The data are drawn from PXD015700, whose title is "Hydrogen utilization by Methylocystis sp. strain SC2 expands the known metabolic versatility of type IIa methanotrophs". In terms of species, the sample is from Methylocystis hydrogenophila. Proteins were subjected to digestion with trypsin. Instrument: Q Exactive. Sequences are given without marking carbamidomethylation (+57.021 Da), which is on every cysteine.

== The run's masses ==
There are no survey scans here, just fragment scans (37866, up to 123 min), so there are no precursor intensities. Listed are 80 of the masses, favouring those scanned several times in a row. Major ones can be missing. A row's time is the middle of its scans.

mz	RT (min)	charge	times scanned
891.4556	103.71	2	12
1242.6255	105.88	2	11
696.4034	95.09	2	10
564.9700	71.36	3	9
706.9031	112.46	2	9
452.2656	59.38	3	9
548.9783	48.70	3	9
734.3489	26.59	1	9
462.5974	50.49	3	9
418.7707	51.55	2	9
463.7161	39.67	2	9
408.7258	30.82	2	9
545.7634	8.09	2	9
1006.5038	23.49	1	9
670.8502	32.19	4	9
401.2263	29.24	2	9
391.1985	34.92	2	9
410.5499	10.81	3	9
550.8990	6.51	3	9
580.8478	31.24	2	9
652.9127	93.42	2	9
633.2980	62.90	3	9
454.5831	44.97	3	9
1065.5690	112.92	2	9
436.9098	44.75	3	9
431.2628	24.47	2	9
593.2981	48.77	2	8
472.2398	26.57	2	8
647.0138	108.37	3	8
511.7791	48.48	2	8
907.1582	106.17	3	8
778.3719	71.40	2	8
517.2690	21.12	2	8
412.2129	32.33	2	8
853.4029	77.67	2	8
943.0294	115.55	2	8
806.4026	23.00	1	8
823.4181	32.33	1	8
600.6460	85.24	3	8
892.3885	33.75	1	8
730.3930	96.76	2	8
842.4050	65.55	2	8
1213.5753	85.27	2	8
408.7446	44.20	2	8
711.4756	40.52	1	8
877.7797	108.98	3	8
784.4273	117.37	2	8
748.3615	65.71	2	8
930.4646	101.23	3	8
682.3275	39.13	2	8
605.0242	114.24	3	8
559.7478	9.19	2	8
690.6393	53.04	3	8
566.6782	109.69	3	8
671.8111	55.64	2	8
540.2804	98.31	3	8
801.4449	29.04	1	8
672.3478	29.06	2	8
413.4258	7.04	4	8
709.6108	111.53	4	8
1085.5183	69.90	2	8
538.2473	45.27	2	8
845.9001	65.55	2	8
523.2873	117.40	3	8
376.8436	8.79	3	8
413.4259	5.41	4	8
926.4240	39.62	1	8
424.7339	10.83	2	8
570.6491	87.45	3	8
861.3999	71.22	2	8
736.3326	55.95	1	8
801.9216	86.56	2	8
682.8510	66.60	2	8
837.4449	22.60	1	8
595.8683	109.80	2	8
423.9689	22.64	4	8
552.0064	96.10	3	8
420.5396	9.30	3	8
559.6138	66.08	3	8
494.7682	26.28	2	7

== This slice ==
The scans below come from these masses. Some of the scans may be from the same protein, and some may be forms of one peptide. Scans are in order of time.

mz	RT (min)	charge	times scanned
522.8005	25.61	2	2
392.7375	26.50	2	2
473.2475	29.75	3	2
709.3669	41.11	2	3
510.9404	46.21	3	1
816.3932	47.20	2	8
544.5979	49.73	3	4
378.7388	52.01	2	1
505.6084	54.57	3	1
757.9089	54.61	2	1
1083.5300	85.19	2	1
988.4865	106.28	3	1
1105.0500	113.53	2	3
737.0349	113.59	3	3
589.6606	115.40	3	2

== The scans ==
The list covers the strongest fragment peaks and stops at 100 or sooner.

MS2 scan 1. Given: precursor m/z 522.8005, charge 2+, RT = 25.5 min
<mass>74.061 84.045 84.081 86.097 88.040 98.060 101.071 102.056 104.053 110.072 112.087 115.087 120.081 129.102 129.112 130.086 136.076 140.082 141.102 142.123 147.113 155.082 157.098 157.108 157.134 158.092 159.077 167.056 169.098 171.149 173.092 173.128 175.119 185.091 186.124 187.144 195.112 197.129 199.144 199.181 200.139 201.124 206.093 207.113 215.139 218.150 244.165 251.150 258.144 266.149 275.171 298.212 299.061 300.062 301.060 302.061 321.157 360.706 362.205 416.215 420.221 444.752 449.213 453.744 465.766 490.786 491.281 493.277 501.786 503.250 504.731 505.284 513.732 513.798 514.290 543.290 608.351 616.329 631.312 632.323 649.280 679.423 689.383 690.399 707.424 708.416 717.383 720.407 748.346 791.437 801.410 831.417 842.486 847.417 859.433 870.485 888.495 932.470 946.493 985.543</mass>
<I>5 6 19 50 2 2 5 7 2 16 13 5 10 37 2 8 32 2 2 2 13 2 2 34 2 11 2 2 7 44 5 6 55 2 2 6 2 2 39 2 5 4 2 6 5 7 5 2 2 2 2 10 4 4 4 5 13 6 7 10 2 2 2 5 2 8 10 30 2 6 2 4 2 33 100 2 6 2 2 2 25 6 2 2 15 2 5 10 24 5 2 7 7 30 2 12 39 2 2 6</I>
Best match: RPAPVSVYR
Confidence in the match: high, 99%
Lower-ranked matches: nothing close
From: Fur family transcriptional regulator (F7D13_13385, A0ABX6EKL7, Methylocystis rosea)
Peaks accounted for: {"y1": 175.119, "y6": 720.407, "y6 2+": 360.706, "y7": 791.437, "y8": 888.495, "y8 2+": 444.752, "b6": 608.351, "b7": 707.424, "b8": 870.485, "y1-H2O": 157.108, "y1-NH3": 158.092, "y2-NH3": 321.157, "y3-NH3": 420.221, "b7-NH3": 690.399, "a1": 129.112, "a7": 679.423, "a8": 842.486, "precursor-H2O 2+": 513.798, "precursor-NH3 2+": 514.290, "internal PAP": 266.149, "Imm-R-NH3": 112.087, "Imm-Y": 136.076}

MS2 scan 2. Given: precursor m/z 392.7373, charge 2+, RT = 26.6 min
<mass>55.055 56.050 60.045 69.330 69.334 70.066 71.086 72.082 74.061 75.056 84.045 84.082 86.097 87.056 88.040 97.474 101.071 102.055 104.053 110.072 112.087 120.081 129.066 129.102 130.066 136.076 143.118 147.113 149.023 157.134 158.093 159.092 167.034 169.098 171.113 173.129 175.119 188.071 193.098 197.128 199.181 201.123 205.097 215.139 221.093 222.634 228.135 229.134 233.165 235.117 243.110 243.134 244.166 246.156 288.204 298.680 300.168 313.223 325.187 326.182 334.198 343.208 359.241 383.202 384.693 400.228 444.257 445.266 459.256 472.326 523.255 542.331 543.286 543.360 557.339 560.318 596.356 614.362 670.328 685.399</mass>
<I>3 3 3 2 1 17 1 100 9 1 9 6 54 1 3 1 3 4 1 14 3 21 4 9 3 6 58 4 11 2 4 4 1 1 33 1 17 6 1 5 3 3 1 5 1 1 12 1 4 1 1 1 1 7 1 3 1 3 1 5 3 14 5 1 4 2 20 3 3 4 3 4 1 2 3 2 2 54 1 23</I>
Best match: VAGLTPAR
Confidence in the match: high, 99%
Lower-ranked matches: nothing close
From: Fur family transcriptional regulator (F7D13_13385, A0ABX6EKL7, Methylocystis rosea)
Peaks accounted for: {"y1": 175.119, "y2": 246.156, "y3": 343.208, "y4": 444.257, "y4 2+": 222.634, "y5": 557.339, "y6": 614.362, "y7": 685.399, "b2": 171.113, "b3": 228.135, "y1-NH3": 158.093, "y3-NH3": 326.182, "y6-H2O": 596.356, "y6-H2O 2+": 298.680, "y7-H2O 2+": 334.198, "a2": 143.118, "internal AG-CO": 101.071, "internal AG": 129.066, "internal PA": 169.098, "internal LT-H2O": 197.128, "internal LT": 215.139, "Imm-P": 70.066, "Imm-V": 72.082, "Imm-T": 74.061, "Imm-L/I": 86.097, "Imm-R-NH3": 112.087}

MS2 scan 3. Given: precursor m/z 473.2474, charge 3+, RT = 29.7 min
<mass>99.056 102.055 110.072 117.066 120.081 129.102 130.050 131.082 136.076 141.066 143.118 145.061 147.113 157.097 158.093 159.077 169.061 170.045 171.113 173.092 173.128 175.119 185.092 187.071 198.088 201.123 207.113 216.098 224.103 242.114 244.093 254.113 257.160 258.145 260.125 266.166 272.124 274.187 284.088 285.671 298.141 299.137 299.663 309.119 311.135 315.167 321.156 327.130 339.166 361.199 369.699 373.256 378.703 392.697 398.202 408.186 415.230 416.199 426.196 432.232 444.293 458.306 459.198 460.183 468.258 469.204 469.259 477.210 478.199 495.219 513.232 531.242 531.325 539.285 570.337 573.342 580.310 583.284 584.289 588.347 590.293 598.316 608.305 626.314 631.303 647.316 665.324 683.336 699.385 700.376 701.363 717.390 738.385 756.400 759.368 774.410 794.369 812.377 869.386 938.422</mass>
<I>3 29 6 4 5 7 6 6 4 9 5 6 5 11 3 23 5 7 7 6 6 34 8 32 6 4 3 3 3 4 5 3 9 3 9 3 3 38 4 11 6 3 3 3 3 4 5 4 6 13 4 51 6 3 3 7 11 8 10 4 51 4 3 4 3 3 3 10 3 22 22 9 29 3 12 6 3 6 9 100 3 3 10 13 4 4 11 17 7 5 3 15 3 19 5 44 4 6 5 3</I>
Best match: SPGTTSLGEGSAVVR
Confidence in the match: high, 99%
Lower-ranked matches: nothing close
From: Energy transducer TonB (F7D13_11005, A0ABX6EJ95, Methylocystis rosea)
Peaks accounted for: {"y1": 175.119, "y2": 274.187, "y3": 373.256, "y4": 444.293, "y5": 531.325, "y5 2+": 266.166, "y6": 588.347, "y7": 717.390, "y8": 774.410, "b2": 185.092, "b3": 242.114, "b6": 531.242, "y1-NH3": 158.093, "y2-NH3": 257.160, "y6-H2O": 570.337, "y6-H2O 2+": 285.671, "y7-H2O": 699.385, "y8-H2O": 756.400, "y8-H2O 2+": 378.703, "b3-H2O": 224.103, "b5-H2O": 426.196, "b6-H2O": 513.232, "b7-H2O": 626.314, "b8-H2O": 683.336, "b9-H2O": 812.377, "a2": 157.097, "internal GS-CO": 117.066, "internal GT-CO": 131.082, "internal GT-H2O": 141.066, "internal LG-CO": 143.118, "internal GS": 145.061, "internal GT": 159.077, "internal GE-H2O": 169.061, "internal LG": 171.113, "internal SL-CO": 173.128, "internal GE": 187.071, "internal GSA-H2O": 198.088, "internal SL": 201.123, "internal GSA": 216.098, "internal GEG": 244.093, "internal SLG": 258.145, "internal GTT": 260.125, "internal GSAV": 315.167, "Imm-E": 102.055}

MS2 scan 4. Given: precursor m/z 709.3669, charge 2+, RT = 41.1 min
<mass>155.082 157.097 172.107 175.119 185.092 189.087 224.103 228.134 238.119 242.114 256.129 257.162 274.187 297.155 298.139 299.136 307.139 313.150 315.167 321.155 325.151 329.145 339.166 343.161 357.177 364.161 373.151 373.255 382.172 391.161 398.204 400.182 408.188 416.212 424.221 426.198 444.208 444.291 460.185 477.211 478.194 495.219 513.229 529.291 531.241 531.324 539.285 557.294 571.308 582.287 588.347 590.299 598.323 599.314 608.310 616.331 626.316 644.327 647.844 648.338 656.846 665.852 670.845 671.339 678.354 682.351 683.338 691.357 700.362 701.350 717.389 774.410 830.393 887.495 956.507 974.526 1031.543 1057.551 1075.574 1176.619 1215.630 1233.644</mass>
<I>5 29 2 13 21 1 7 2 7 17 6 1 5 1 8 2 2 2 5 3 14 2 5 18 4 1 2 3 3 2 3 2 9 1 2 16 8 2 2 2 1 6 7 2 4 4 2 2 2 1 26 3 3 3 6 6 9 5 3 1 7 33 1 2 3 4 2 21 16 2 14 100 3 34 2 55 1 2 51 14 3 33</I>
The same neutral mass as scan 3, in a different charge state, but 11 min later. Shared peaks include that scan's y1, y2, y3, y4, y5, y6, y7 and y8.
Best match: SPGTTSLGEGSAVVR
Confidence in the match: high, 99%
Lower-ranked matches: nothing close
From: Energy transducer TonB (F7D13_11005, A0ABX6EJ95, Methylocystis rosea)
Peaks accounted for: {"y1": 175.119, "y2": 274.187, "y3": 373.255, "y4": 444.291, "y5": 531.324, "y6": 588.347, "y7": 717.389, "y8": 774.410, "y9": 887.495, "y10": 974.526, "y11": 1075.574, "y12": 1176.619, "y13": 1233.644, "y14 2+": 665.852, "b2": 185.092, "b3": 242.114, "b4": 343.161, "b5": 444.208, "b6": 531.241, "b7": 644.327, "b8": 701.350, "b9": 830.393, "y2-NH3": 257.162, "y10-H2O": 956.507, "y11-H2O 2+": 529.291, "y13-H2O": 1215.630, "y14-H2O 2+": 656.846, "b3-H2O": 224.103, "b4-H2O": 325.151, "b5-H2O": 426.198, "b6-H2O": 513.229, "b7-H2O": 626.316, "b8-H2O": 683.338, "a2": 157.097, "a4": 315.167, "a5": 416.212, "a7": 616.331, "precursor-H2O 2+": 700.362, "internal PG": 155.082, "internal TS": 189.087, "internal PGT-H2O": 238.119, "internal PGT": 256.129, "internal PGTT": 357.177, "internal PGTTSL": 557.294}

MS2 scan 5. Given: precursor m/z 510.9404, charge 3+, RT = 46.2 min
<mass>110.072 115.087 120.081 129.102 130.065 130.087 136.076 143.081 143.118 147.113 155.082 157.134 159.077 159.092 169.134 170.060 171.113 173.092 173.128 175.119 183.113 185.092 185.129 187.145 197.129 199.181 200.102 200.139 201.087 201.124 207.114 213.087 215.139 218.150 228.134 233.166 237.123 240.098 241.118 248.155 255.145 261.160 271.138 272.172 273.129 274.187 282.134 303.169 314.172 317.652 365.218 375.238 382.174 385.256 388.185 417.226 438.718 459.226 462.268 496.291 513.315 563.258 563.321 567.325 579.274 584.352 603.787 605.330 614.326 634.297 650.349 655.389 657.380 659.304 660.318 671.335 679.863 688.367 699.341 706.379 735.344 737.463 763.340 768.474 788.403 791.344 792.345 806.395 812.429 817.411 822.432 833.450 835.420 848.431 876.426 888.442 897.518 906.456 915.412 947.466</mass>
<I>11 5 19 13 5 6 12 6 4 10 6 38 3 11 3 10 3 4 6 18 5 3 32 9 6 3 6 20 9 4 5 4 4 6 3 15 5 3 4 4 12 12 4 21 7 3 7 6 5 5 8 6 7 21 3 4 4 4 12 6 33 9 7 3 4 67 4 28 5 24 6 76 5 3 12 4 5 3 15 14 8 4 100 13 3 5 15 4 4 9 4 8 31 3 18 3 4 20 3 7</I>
Best match: RTM(ox)TGAEIAAQLPR
Confidence in the match: high, 99%
Lower-ranked matches: nothing close
From: DUF4214 domain-containing protein (EHO51_00090, A0A3G8M069, Methylocystis rosea)
Peaks accounted for: {"y1": 175.119, "y2": 272.172, "y3": 385.256, "y4": 513.315, "y5": 584.352, "y6": 655.389, "y7": 768.474, "y8": 897.518, "b5": 563.258, "b5 2+": 282.134, "b6": 634.297, "b6 2+": 317.652, "b7": 763.340, "b7 2+": 382.174, "b8": 876.426, "b8 2+": 438.718, "b9": 947.466, "y2-NH3": 255.145, "y4-NH3": 496.291, "y5-NH3": 567.325, "b5-H2O 2+": 273.129, "b7-CH4SO": 699.341, "b8-CH4SO": 812.429, "a7": 735.344, "a8": 848.431, "internal AA-CO": 115.087, "internal AA": 143.081, "internal IA-CO": 157.134, "internal TG": 159.077, "internal AE-CO": 173.092, "internal IA": 185.129, "internal AQ": 200.102, "internal AE": 201.087, "internal AEI": 314.172}

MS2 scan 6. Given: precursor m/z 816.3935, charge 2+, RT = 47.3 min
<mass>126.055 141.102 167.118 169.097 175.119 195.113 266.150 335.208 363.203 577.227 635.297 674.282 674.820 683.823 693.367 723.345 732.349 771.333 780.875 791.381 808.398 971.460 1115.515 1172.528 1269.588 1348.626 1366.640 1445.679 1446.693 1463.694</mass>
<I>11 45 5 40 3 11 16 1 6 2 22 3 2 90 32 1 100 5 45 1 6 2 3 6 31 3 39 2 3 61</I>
Best match: APPPPGGSYDGVQSFR
Confidence in the match: high, 99%
Lower-ranked matches: nothing close
From: Energy transducer TonB (F7D13_11005, A0ABX6EJ95, Methylocystis rosea)
Peaks accounted for: {"y1": 175.119, "y6": 693.367, "y7": 808.398, "y8": 971.460, "y10": 1115.515, "y11": 1172.528, "y12": 1269.588, "y12 2+": 635.297, "y13": 1366.640, "y13 2+": 683.823, "y14": 1463.694, "y14 2+": 732.349, "y15 2+": 780.875, "b2": 169.097, "b3": 266.150, "b4": 363.203, "y13-H2O": 1348.626, "y13-H2O 2+": 674.820, "y14-H2O": 1445.679, "y14-H2O 2+": 723.345, "a2": 141.102, "a4": 335.208, "internal PP-CO": 167.118, "internal PP": 195.113, "internal PGGSYD": 577.227, "y14-H2O iso1": 1446.693}

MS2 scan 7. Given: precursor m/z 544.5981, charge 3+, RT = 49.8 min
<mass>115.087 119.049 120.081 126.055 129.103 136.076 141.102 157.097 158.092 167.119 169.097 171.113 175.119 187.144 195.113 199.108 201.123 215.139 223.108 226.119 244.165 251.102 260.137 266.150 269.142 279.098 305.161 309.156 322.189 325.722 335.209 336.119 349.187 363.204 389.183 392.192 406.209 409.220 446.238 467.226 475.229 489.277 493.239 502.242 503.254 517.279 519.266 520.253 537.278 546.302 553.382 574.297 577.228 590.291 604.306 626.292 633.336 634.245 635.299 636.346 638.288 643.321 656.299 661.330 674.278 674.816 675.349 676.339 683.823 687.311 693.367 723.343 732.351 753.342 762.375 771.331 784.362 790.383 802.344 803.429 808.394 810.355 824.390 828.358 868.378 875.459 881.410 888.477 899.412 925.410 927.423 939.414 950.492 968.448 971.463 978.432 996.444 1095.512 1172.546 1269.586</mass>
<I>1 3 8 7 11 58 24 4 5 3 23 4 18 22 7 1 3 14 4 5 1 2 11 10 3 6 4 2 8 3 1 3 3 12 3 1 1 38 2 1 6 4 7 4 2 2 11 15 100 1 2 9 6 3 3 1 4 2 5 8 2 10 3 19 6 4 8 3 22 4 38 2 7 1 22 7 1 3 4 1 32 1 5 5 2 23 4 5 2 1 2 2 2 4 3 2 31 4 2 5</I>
The same neutral mass as scan 6, in a different charge state, but 3 min later. Recurring here: that scan's y1, y6, y7, y8, y12, y12 2+, y13 2+ and y14 2+.
Best match: APPPPGGSYDGVQSFR
Confidence in the match: high, 99%
Lower-ranked matches: nothing close
From: Energy transducer TonB (F7D13_11005, A0ABX6EJ95, Methylocystis rosea)
Peaks accounted for: {"y1": 175.119, "y2": 322.189, "y3": 409.220, "y4": 537.278, "y4 2+": 269.142, "y5": 636.346, "y6": 693.367, "y7": 808.394, "y8": 971.463, "y12": 1269.586, "y12 2+": 635.299, "y13 2+": 683.823, "y14 2+": 732.351, "b2": 169.097, "b3": 266.150, "b4": 363.204, "b6": 517.279, "b7": 574.297, "b8": 661.330, "b9": 824.390, "b10": 939.414, "b11": 996.444, "b12": 1095.512, "y1-NH3": 158.092, "y2-NH3": 305.161, "y3-NH3": 392.192, "y4-H2O": 519.266, "y4-NH3": 520.253, "y4-H2O 2+": 260.137, "y6-NH3": 676.339, "y7-H2O": 790.383, "y12-H2O 2+": 626.292, "y13-H2O 2+": 674.816, "y14-H2O 2+": 723.343, "b8-H2O": 643.321, "b11-H2O": 978.432, "a2": 141.102, "a4": 335.209, "a7": 546.302, "a8": 633.336, "a11": 968.448, "internal GV-CO": 129.103, "internal GV": 157.097, "internal PP-CO": 167.119, "internal PP": 195.113, "internal SY-CO": 223.108, "internal SY": 251.102, "internal YD": 279.098, "internal PPGG": 309.156, "internal YDG": 336.119, "internal PPPG": 349.187, "internal PPPGG": 406.209, "internal PPPPG": 446.238, "internal PPPGGS": 493.239, "internal PGGSYD": 577.228, "Imm-F": 120.081, "Imm-Y": 136.076}

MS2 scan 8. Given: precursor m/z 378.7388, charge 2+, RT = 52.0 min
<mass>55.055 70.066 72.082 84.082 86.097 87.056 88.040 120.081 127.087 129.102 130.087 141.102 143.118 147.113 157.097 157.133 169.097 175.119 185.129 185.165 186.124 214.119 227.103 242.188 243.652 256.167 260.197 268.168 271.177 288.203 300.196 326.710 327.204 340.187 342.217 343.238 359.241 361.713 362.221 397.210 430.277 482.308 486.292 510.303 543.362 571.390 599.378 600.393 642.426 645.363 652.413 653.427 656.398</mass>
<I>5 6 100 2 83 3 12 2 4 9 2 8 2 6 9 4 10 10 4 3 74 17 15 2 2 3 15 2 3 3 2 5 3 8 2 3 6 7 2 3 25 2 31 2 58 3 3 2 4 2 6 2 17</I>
Best match: NVLAALR
Confidence in the match: high, 98%
Lower-ranked matches: nothing close
From: Arsenate reductase (arsC, A0ABX6EM48, Methylocystis rosea)
Peaks accounted for: {"y1": 175.119, "y2": 288.203, "y3": 359.241, "y4": 430.277, "y5": 543.362, "y6": 642.426, "b2": 214.119, "b3": 327.204, "y2-NH3": 271.177, "y3-NH3": 342.217, "a1": 87.056, "a2": 186.124, "internal LA-CO": 157.133, "internal LA": 185.129, "internal LAA": 256.167, "Imm-V": 72.082, "Imm-L/I": 86.097}

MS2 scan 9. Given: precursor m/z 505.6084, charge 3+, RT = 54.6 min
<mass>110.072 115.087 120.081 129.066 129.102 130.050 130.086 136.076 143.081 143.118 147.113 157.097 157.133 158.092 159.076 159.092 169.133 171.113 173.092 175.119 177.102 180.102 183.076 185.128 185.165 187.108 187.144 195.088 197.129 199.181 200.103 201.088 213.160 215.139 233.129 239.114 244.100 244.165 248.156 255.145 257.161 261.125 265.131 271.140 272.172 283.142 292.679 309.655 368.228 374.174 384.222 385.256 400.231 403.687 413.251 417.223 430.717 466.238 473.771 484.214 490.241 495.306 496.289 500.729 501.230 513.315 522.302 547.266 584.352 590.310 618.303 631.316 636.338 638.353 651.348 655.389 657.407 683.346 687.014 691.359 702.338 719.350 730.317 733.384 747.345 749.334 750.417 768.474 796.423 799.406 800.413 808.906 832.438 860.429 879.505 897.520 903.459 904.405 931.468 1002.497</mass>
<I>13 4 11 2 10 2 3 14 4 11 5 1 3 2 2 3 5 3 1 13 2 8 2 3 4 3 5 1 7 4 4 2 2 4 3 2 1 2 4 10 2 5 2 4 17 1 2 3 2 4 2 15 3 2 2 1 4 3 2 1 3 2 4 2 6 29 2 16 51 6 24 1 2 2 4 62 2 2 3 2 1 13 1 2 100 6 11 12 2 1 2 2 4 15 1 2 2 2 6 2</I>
Against scan 5, this peptide measures about 16.00 Da lighter. Recurring here: that scan's y1, y2, y3, y4, y5, y6, y7 and y8. Shifted by that mass, divided by the ion's charge: scan 5's b5 to 547.266, b6 to 618.303, b6 2+ to 309.655, b7 to 747.345, b7 2+ to 374.174.
Best match: RTMTGAEIAAQLPR
Confidence in the match: high, 99%
Lower-ranked matches: nothing close
From: DUF4214 domain-containing protein (EHO51_00090, A0A3G8M069, Methylocystis rosea)
Peaks accounted for: {"y1": 175.119, "y2": 272.172, "y3": 385.256, "y4": 513.315, "y4 2+": 257.161, "y5": 584.352, "y5 2+": 292.679, "y6": 655.389, "y7": 768.474, "y8": 897.520, "b4": 490.241, "b5": 547.266, "b6": 618.303, "b6 2+": 309.655, "b7": 747.345, "b7 2+": 374.174, "b8": 860.429, "b8 2+": 430.717, "b9": 931.468, "b9 2+": 466.238, "b10": 1002.497, "y1-NH3": 158.092, "y2-NH3": 255.145, "y3-NH3": 368.228, "y4-H2O": 495.306, "y4-NH3": 496.289, "y8-H2O": 879.505, "b5-H2O 2+": 265.131, "b7-NH3": 730.317, "a6": 590.310, "a7": 719.350, "a8": 832.438, "internal AA-CO": 115.087, "internal GA": 129.066, "internal AA": 143.081, "internal IA-CO": 157.133, "internal TG": 159.076, "internal AE-CO": 173.092, "internal AE-H2O": 183.076, "internal IA": 185.128, "internal AQ": 200.103, "internal AE": 201.088, "internal AAQ": 271.140, "internal IAAQ": 384.222}

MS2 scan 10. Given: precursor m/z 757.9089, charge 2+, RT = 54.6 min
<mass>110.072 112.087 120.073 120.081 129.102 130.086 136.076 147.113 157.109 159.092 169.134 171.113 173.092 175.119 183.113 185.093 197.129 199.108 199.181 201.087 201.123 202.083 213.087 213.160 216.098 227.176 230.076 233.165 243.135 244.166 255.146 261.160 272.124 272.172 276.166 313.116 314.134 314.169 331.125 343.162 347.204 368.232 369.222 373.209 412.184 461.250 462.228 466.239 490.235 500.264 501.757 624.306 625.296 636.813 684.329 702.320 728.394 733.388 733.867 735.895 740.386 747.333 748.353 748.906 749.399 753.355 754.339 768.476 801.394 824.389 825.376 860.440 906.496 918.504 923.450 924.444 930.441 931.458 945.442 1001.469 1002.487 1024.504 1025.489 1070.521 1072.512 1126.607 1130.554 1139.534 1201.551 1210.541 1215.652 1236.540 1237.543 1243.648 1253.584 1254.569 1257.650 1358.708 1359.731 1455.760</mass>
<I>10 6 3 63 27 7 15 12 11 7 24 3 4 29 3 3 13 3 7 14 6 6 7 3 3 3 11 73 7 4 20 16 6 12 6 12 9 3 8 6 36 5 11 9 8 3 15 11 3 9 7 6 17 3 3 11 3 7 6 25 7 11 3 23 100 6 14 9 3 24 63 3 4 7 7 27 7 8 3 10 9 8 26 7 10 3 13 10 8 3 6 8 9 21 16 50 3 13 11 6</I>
Same neutral mass as scan 9, in a different charge state and at about the same time. Recurring here: scan 9's b7, b8, b9, b9 2+, b10, y1, y2 and y7.
Best match: RTMTGAEIAAQLPR
Confidence in the match: high, 99%
Lower-ranked matches: nothing close
From: DUF4214 domain-containing protein (EHO51_00090, A0A3G8M069, Methylocystis rosea)
Peaks accounted for: {"y1": 175.119, "y2": 272.172, "y7": 768.476, "y11": 1126.607, "y12": 1257.650, "y13": 1358.708, "b4": 490.235, "b7": 747.333, "b8": 860.440, "b9": 931.458, "b9 2+": 466.239, "b10": 1002.487, "b10 2+": 501.757, "b11": 1130.554, "b12": 1243.648, "y1-H2O": 157.109, "y2-NH3": 255.146, "y3-NH3": 368.232, "a12": 1215.652, "precursor-H2O 2+": 748.906, "precursor-NH3 2+": 749.399, "internal AEI": 314.169, "Imm-R-NH3": 112.087}

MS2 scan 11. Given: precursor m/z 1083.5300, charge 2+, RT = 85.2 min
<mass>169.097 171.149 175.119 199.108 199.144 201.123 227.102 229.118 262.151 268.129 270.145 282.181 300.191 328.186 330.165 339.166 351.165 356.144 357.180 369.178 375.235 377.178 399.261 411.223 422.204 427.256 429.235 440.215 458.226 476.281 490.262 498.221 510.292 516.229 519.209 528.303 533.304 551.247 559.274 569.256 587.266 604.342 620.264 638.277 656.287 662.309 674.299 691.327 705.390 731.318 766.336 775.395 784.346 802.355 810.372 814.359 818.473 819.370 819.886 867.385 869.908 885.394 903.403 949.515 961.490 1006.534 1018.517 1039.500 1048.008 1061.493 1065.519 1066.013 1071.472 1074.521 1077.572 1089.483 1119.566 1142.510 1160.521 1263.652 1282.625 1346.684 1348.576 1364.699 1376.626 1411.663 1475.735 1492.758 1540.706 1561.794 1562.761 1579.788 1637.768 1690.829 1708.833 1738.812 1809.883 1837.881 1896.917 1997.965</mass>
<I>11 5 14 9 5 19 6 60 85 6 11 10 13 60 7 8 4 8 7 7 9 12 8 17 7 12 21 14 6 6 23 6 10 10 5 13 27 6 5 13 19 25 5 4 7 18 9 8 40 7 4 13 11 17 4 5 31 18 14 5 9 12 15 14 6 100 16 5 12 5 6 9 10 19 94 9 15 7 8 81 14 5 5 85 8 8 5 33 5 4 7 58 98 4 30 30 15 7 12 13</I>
Best match: APTSTESQTWAGMLTAGTISR
Confidence in the match: high, 99%
Lower-ranked matches: nothing close
From: DUF4214 domain-containing protein (EHO51_00090, A0A3G8M069, Methylocystis rosea)
Peaks accounted for: {"y1": 175.119, "y2": 262.151, "y3": 375.235, "y4": 476.281, "y5": 533.304, "y6": 604.342, "y7": 705.390, "y8": 818.473, "y9": 949.515, "y10": 1006.534, "y11": 1077.572, "y12": 1263.652, "y13": 1364.699, "y14": 1492.758, "y15": 1579.788, "y16": 1708.833, "y17": 1809.883, "y18": 1896.917, "y19": 1997.965, "y20 2+": 1048.008, "b2": 169.097, "b3": 270.145, "b4": 357.180, "b5": 458.226, "b6": 587.266, "b7": 674.299, "b8": 802.355, "b9": 903.403, "b10": 1089.483, "b11": 1160.521, "b13": 1348.576, "y13-H2O": 1346.684, "y14-NH3": 1475.735, "y15-NH3": 1562.761, "y16-H2O": 1690.829, "y20-NH3 2+": 1039.500, "b4-H2O": 339.166, "b5-H2O": 440.215, "b6-H2O": 569.256, "b7-H2O": 656.287, "b8-H2O": 784.346, "b9-H2O": 885.394, "b10-H2O": 1071.472, "b11-H2O": 1142.510, "a6": 559.274, "a10": 1061.493, "precursor-H2O 2+": 1074.521, "internal PT": 199.108, "internal IS": 201.123, "internal PTSTE": 516.229}

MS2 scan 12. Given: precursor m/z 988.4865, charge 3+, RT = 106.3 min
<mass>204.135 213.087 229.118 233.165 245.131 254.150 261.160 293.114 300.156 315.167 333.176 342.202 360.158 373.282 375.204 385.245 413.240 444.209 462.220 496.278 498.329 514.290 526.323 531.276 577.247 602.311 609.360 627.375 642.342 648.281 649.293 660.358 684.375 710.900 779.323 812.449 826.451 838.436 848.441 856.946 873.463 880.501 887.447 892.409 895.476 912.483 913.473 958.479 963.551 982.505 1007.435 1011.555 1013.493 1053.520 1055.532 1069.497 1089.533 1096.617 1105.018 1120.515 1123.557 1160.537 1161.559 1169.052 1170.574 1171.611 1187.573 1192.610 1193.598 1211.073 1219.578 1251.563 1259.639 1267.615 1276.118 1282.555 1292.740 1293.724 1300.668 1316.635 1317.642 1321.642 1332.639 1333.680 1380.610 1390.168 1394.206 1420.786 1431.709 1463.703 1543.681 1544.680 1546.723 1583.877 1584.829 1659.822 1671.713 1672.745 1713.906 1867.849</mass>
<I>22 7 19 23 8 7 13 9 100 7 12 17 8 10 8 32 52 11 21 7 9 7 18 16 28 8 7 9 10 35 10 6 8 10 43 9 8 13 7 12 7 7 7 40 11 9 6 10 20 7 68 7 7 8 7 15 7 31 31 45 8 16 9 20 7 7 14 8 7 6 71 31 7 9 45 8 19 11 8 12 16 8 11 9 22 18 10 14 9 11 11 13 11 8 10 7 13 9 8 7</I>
Best match: ALDILTQANRPVGAYEMIDLMADEEGK
Confidence in the match: high, 99%
Lower-ranked matches: nothing close
From: Fur family transcriptional regulator (F7D13_13385, A0ABX6EKL7, Methylocystis rosea)
Peaks accounted for: {"y2": 204.135, "y3": 333.176, "y4": 462.220, "y5": 577.247, "y6": 648.281, "y7": 779.323, "y8": 892.409, "y9": 1007.435, "y10": 1120.515, "y11": 1251.563, "y12": 1380.610, "y13": 1543.681, "y15": 1671.713, "y17": 1867.849, "y19 2+": 1069.497, "y20 2+": 1105.018, "y21 2+": 1169.052, "y22 2+": 1219.578, "y23 2+": 1276.118, "y24 2+": 1332.639, "y25 2+": 1390.168, "b3": 300.156, "b4": 413.240, "b5": 526.323, "b6": 627.375, "b8": 826.451, "b10": 1096.617, "b12": 1292.740, "b14": 1420.786, "b14 2+": 710.900, "b15": 1583.877, "b16 2+": 856.946, "y3-H2O": 315.167, "y4-H2O": 444.209, "y21-NH3 2+": 1160.537, "y22-NH3 2+": 1211.073, "y23-NH3 2+": 1267.615, "b6-H2O": 609.360, "b16-NH3 2+": 848.441, "b17-H2O 2+": 913.473, "a4": 385.245, "a5": 498.329, "internal LD": 229.118, "internal MI": 245.131, "internal PVG": 254.150, "internal YE": 293.114, "internal LDI": 342.202, "internal MID": 360.158, "y13 iso1": 1544.680}
Further peaks fit a co-eluting peptide: FLNPDVFTTKPDFPDYLLADRGLSTDPTPIAPGETK (4+), giving b2 261.160, b3 375.204, y5 531.276, y6 602.311, y8 812.449

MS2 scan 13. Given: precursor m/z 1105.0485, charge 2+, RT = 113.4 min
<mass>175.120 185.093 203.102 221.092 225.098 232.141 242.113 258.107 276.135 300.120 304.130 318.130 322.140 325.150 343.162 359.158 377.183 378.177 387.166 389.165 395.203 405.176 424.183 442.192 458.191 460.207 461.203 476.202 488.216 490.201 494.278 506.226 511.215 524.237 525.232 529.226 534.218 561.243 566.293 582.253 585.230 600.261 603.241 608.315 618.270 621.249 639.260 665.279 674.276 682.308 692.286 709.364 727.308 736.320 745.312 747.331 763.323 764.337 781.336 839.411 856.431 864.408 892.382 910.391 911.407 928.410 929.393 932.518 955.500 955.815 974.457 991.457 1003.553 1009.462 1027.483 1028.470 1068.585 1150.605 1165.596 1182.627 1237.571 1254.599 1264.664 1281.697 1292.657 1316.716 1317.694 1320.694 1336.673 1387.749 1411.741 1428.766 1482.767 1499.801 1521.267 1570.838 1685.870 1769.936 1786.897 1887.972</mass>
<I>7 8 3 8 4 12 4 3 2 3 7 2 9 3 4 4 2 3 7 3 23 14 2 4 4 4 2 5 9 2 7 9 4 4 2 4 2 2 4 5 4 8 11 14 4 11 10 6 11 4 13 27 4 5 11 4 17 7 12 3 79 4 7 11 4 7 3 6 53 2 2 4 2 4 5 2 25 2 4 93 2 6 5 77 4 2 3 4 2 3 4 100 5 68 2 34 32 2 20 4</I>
Best match: YGTTTDAAFVNLVFTNVYGR
Confidence in the match: high, 99%
Lower-ranked matches: nothing close
From: DUF4214 domain-containing protein (EHO51_00090, A0A3G8M069, Methylocystis rosea)
Peaks accounted for: {"y1": 175.120, "y2": 232.141, "y3": 395.203, "y4": 494.278, "y5": 608.315, "y6": 709.364, "y7": 856.431, "y8": 955.500, "y9": 1068.585, "y10": 1182.627, "y11": 1281.697, "y12": 1428.766, "y13": 1499.801, "y14": 1570.838, "y15": 1685.870, "y17": 1887.972, "b2": 221.092, "b3": 322.140, "b5": 524.237, "b6": 639.260, "b8": 781.336, "b9": 928.410, "b10": 1027.483, "b12": 1254.599, "y3-NH3": 378.177, "y7-NH3": 839.411, "y10-NH3": 1165.596, "y11-NH3": 1264.664, "y12-NH3": 1411.741, "y13-NH3": 1482.767, "b3-H2O": 304.130, "b4-H2O": 405.176, "b5-H2O": 506.226, "b6-H2O": 621.249, "b7-H2O": 692.286, "b8-H2O": 763.323, "b9-H2O": 910.391, "b10-H2O": 1009.462, "b12-NH3": 1237.571, "internal TT-H2O": 185.093, "internal TT": 203.102, "internal DAA": 258.107, "internal TTD-H2O": 300.120, "internal TTD": 318.130, "internal TDAA": 359.158, "internal NVY": 377.183, "internal TTDA": 389.165}

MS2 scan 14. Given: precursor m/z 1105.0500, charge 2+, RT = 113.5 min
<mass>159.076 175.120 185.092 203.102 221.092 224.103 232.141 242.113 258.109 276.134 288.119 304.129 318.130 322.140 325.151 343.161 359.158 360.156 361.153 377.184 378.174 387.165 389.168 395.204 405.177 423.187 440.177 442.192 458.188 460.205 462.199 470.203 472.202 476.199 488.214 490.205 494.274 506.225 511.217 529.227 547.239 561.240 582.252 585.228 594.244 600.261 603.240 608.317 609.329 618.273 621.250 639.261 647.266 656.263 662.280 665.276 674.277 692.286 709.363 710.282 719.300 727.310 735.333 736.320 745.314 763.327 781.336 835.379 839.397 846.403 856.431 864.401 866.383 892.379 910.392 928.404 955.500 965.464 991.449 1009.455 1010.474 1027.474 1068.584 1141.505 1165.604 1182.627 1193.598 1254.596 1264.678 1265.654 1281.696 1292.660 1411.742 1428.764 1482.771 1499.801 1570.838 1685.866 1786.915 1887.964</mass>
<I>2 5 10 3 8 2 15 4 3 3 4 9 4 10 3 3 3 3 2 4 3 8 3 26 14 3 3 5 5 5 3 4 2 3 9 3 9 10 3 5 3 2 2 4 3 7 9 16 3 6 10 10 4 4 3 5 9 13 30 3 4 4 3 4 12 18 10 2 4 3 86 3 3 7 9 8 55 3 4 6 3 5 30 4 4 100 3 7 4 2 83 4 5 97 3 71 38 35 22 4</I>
The same precursor as scan 13 and at about the same time. The peaks in common include scan 13's y9, y10, y11, y12, y13, y14, y15 and y17.
Best match: YGTTTDAAFVNLVFTNVYGR
Confidence in the match: high, 99%
Lower-ranked matches: nothing close
From: DUF4214 domain-containing protein (EHO51_00090, A0A3G8M069, Methylocystis rosea)
Peaks accounted for: {"y1": 175.120, "y2": 232.141, "y3": 395.204, "y4": 494.274, "y5": 608.317, "y6": 709.363, "y7": 856.431, "y8": 955.500, "y9": 1068.584, "y10": 1182.627, "y11": 1281.696, "y12": 1428.764, "y13": 1499.801, "y14": 1570.838, "y15": 1685.866, "y16": 1786.915, "y17": 1887.964, "b2": 221.092, "b3": 322.140, "b4": 423.187, "b6": 639.261, "b8": 781.336, "b9": 928.404, "b10": 1027.474, "b12": 1254.596, "y3-NH3": 378.174, "y7-NH3": 839.397, "y10-NH3": 1165.604, "y11-NH3": 1264.678, "y12-NH3": 1411.742, "y13-NH3": 1482.771, "b3-H2O": 304.129, "b4-H2O": 405.177, "b5-H2O": 506.225, "b6-H2O": 621.250, "b7-H2O": 692.286, "b8-H2O": 763.327, "b9-H2O": 910.392, "b10-H2O": 1009.455, "internal GT": 159.076, "internal TT-H2O": 185.092, "internal TT": 203.102, "internal DAA": 258.109, "internal TDA": 288.119, "internal TTD": 318.130, "internal TDAA": 359.158, "internal NVY": 377.184, "internal TTDA": 389.168}

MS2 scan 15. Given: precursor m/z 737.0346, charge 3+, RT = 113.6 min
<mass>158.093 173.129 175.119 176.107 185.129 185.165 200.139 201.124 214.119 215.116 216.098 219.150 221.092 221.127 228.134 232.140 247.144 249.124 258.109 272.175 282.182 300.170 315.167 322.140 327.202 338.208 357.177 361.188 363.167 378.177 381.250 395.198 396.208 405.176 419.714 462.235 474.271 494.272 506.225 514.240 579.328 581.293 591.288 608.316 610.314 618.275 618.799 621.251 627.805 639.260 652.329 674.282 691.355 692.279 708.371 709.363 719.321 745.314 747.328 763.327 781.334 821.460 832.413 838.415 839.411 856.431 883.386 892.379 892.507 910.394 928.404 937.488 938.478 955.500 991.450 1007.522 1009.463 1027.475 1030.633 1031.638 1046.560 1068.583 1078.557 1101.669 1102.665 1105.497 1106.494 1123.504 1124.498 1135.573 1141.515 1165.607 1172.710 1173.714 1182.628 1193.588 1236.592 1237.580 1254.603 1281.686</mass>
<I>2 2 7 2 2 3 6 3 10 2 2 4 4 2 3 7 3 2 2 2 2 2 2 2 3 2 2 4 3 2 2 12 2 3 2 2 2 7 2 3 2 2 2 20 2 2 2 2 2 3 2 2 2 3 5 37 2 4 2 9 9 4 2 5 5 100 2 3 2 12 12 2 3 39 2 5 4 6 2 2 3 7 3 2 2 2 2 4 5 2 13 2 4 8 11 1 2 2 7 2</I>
The same neutral mass as scan 13, in a different charge state and at about the same time. The peaks in common include scan 13's y4, y5, y6, y7, y8, y9, y10 and y11.
Best match: YGTTTDAAFVNLVFTNVYGR
Confidence in the match: high, 99%
Lower-ranked matches: nothing close
From: DUF4214 domain-containing protein (EHO51_00090, A0A3G8M069, Methylocystis rosea)
Peaks accounted for: {"y1": 175.119, "y2": 232.140, "y4": 494.272, "y5": 608.316, "y6": 709.363, "y7": 856.431, "y8": 955.500, "y9": 1068.583, "y10": 1182.628, "y11": 1281.686, "b2": 221.092, "b3": 322.140, "b6": 639.260, "b8": 781.334, "b9": 928.404, "b10": 1027.475, "b11": 1141.515, "b12": 1254.603, "y1-NH3": 158.093, "y2-NH3": 215.116, "y3-NH3": 378.177, "y5-NH3": 591.288, "y6-H2O": 691.355, "y7-H2O": 838.415, "y7-NH3": 839.411, "y7-H2O 2+": 419.714, "y8-H2O": 937.488, "y8-NH3": 938.478, "y10-NH3": 1165.607, "b4-H2O": 405.176, "b5-H2O": 506.225, "b6-H2O": 621.251, "b8-H2O": 763.327, "b9-H2O": 910.394, "b10-H2O": 1009.463, "b11-H2O": 1123.504, "b11-NH3": 1124.498, "b12-H2O": 1236.592, "b12-NH3": 1237.580, "internal NL-CO": 200.139, "internal VN": 214.119, "internal TN": 216.098, "internal FV-CO": 219.150, "internal FT-CO": 221.127, "internal NL": 228.134, "internal FV": 247.144, "internal FT": 249.124, "internal DAA": 258.109, "internal TNV": 315.167, "internal VNL": 327.202, "internal FVN": 361.188, "internal FTN": 363.167, "internal VFTN": 462.235, "internal FVNL": 474.271}

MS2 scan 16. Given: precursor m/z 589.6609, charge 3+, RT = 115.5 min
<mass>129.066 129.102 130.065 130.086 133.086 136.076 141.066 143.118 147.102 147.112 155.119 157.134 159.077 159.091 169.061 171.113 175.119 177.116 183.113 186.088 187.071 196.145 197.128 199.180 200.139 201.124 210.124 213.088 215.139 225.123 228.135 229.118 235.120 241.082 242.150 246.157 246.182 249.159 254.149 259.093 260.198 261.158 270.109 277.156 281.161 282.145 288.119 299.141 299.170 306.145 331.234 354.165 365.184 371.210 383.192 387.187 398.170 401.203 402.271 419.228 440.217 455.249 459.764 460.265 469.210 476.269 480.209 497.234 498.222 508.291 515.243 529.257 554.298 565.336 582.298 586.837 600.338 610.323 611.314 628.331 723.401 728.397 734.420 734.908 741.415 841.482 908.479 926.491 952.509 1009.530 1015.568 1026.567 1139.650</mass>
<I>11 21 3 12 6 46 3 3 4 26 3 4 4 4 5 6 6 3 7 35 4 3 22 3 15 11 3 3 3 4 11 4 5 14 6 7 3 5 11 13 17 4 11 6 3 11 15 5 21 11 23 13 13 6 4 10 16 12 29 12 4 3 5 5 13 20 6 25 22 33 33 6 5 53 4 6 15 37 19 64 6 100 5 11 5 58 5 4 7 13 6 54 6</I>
Best match: QVATDILGQLYYAALK
Confidence in the match: high, 99%
Lower-ranked matches: nothing close
From: DUF4214 domain-containing protein (EHO51_00090, A0A3G8M069, Methylocystis rosea)
Peaks accounted for: {"y1": 147.112, "y2": 260.198, "y3": 331.234, "y4": 402.271, "y5": 565.336, "y6": 728.397, "y7": 841.482, "y9": 1026.567, "y10": 1139.650, "y13 2+": 734.908, "b2": 228.135, "b3": 299.170, "b5": 515.243, "b6": 628.331, "b7": 741.415, "b9": 926.491, "y1-H2O": 129.102, "y1-NH3": 130.086, "y8-NH3": 952.509, "y9-NH3": 1009.530, "b2-H2O": 210.124, "b3-H2O": 281.161, "b3-NH3": 282.145, "b4-NH3": 383.192, "b5-H2O": 497.234, "b5-NH3": 498.222, "b6-H2O": 610.323, "b6-NH3": 611.314, "b7-H2O": 723.401, "b9-H2O": 908.479, "a2": 200.139, "a6": 600.338, "internal VA-CO": 143.118, "internal VA": 171.113, "internal GQ": 186.088, "internal DI-CO": 201.124, "internal DI": 229.118, "internal QL": 242.150, "internal LY-CO": 249.159, "internal ATD-H2O": 270.109, "internal LY": 277.156, "internal ATD": 288.119, "internal YAA": 306.145, "internal VATD": 387.187, "internal YYA": 398.170, "internal ATDI": 401.203, "internal YAAL": 419.228, "internal LYY": 440.217, "internal YYAA": 469.210, "Imm-Y": 136.076}

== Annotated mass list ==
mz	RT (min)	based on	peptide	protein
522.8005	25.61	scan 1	RPAPVSVYR	Fur family transcriptional regulator (A0ABX6EKL7)
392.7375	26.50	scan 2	VAGLTPAR	Fur family transcriptional regulator (A0ABX6EKL7)
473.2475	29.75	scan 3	SPGTTSLGEGSAVVR	Energy transducer TonB (A0ABX6EJ95)
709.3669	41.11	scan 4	SPGTTSLGEGSAVVR	Energy transducer TonB (A0ABX6EJ95)
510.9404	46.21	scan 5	RTM(ox)TGAEIAAQLPR	DUF4214 domain-containing protein (A0A3G8M069)
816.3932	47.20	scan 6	APPPPGGSYDGVQSFR	Energy transducer TonB (A0ABX6EJ95)
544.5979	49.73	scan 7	APPPPGGSYDGVQSFR	Energy transducer TonB (A0ABX6EJ95)
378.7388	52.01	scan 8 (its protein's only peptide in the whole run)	NVLAALR	arsC (rests on one peptide)
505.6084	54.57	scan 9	RTMTGAEIAAQLPR	DUF4214 domain-containing protein (A0A3G8M069)
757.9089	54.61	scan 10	RTMTGAEIAAQLPR	DUF4214 domain-containing protein (A0A3G8M069)
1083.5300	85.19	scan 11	APTSTESQTWAGMLTAGTISR	DUF4214 domain-containing protein (A0A3G8M069)
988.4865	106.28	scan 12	ALDILTQANRPVGAYEMIDLMADEEGK	Fur family transcriptional regulator (A0ABX6EKL7)
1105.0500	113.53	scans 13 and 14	YGTTTDAAFVNLVFTNVYGR	DUF4214 domain-containing protein (A0A3G8M069)
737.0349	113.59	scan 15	YGTTTDAAFVNLVFTNVYGR	DUF4214 domain-containing protein (A0A3G8M069)
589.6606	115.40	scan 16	QVATDILGQLYYAALK	DUF4214 domain-containing protein (A0A3G8M069)

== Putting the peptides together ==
- Scans 1, 2 and 12: 3 peptides of Fur family transcriptional regulator (F7D13_13385, A0ABX6EKL7, Methylocystis rosea). These scans cover residues 14-21 and 24-59 of its 143 residues.
- Scans 3, 4, 6 and 7: 2 peptides of Energy transducer TonB (F7D13_11005, A0ABX6EJ95, Methylocystis rosea). These scans cover residues 107-121 and 156-171 of its 173 residues.
- Scans 5, 9, 10, 11, 13, 14, 15 and 16: 4 peptides of DUF4214 domain-containing protein (EHO51_00090, A0A3G8M069, Methylocystis rosea). These scans cover residues 2180-2209 and 2234-2274 of its 2553 residues.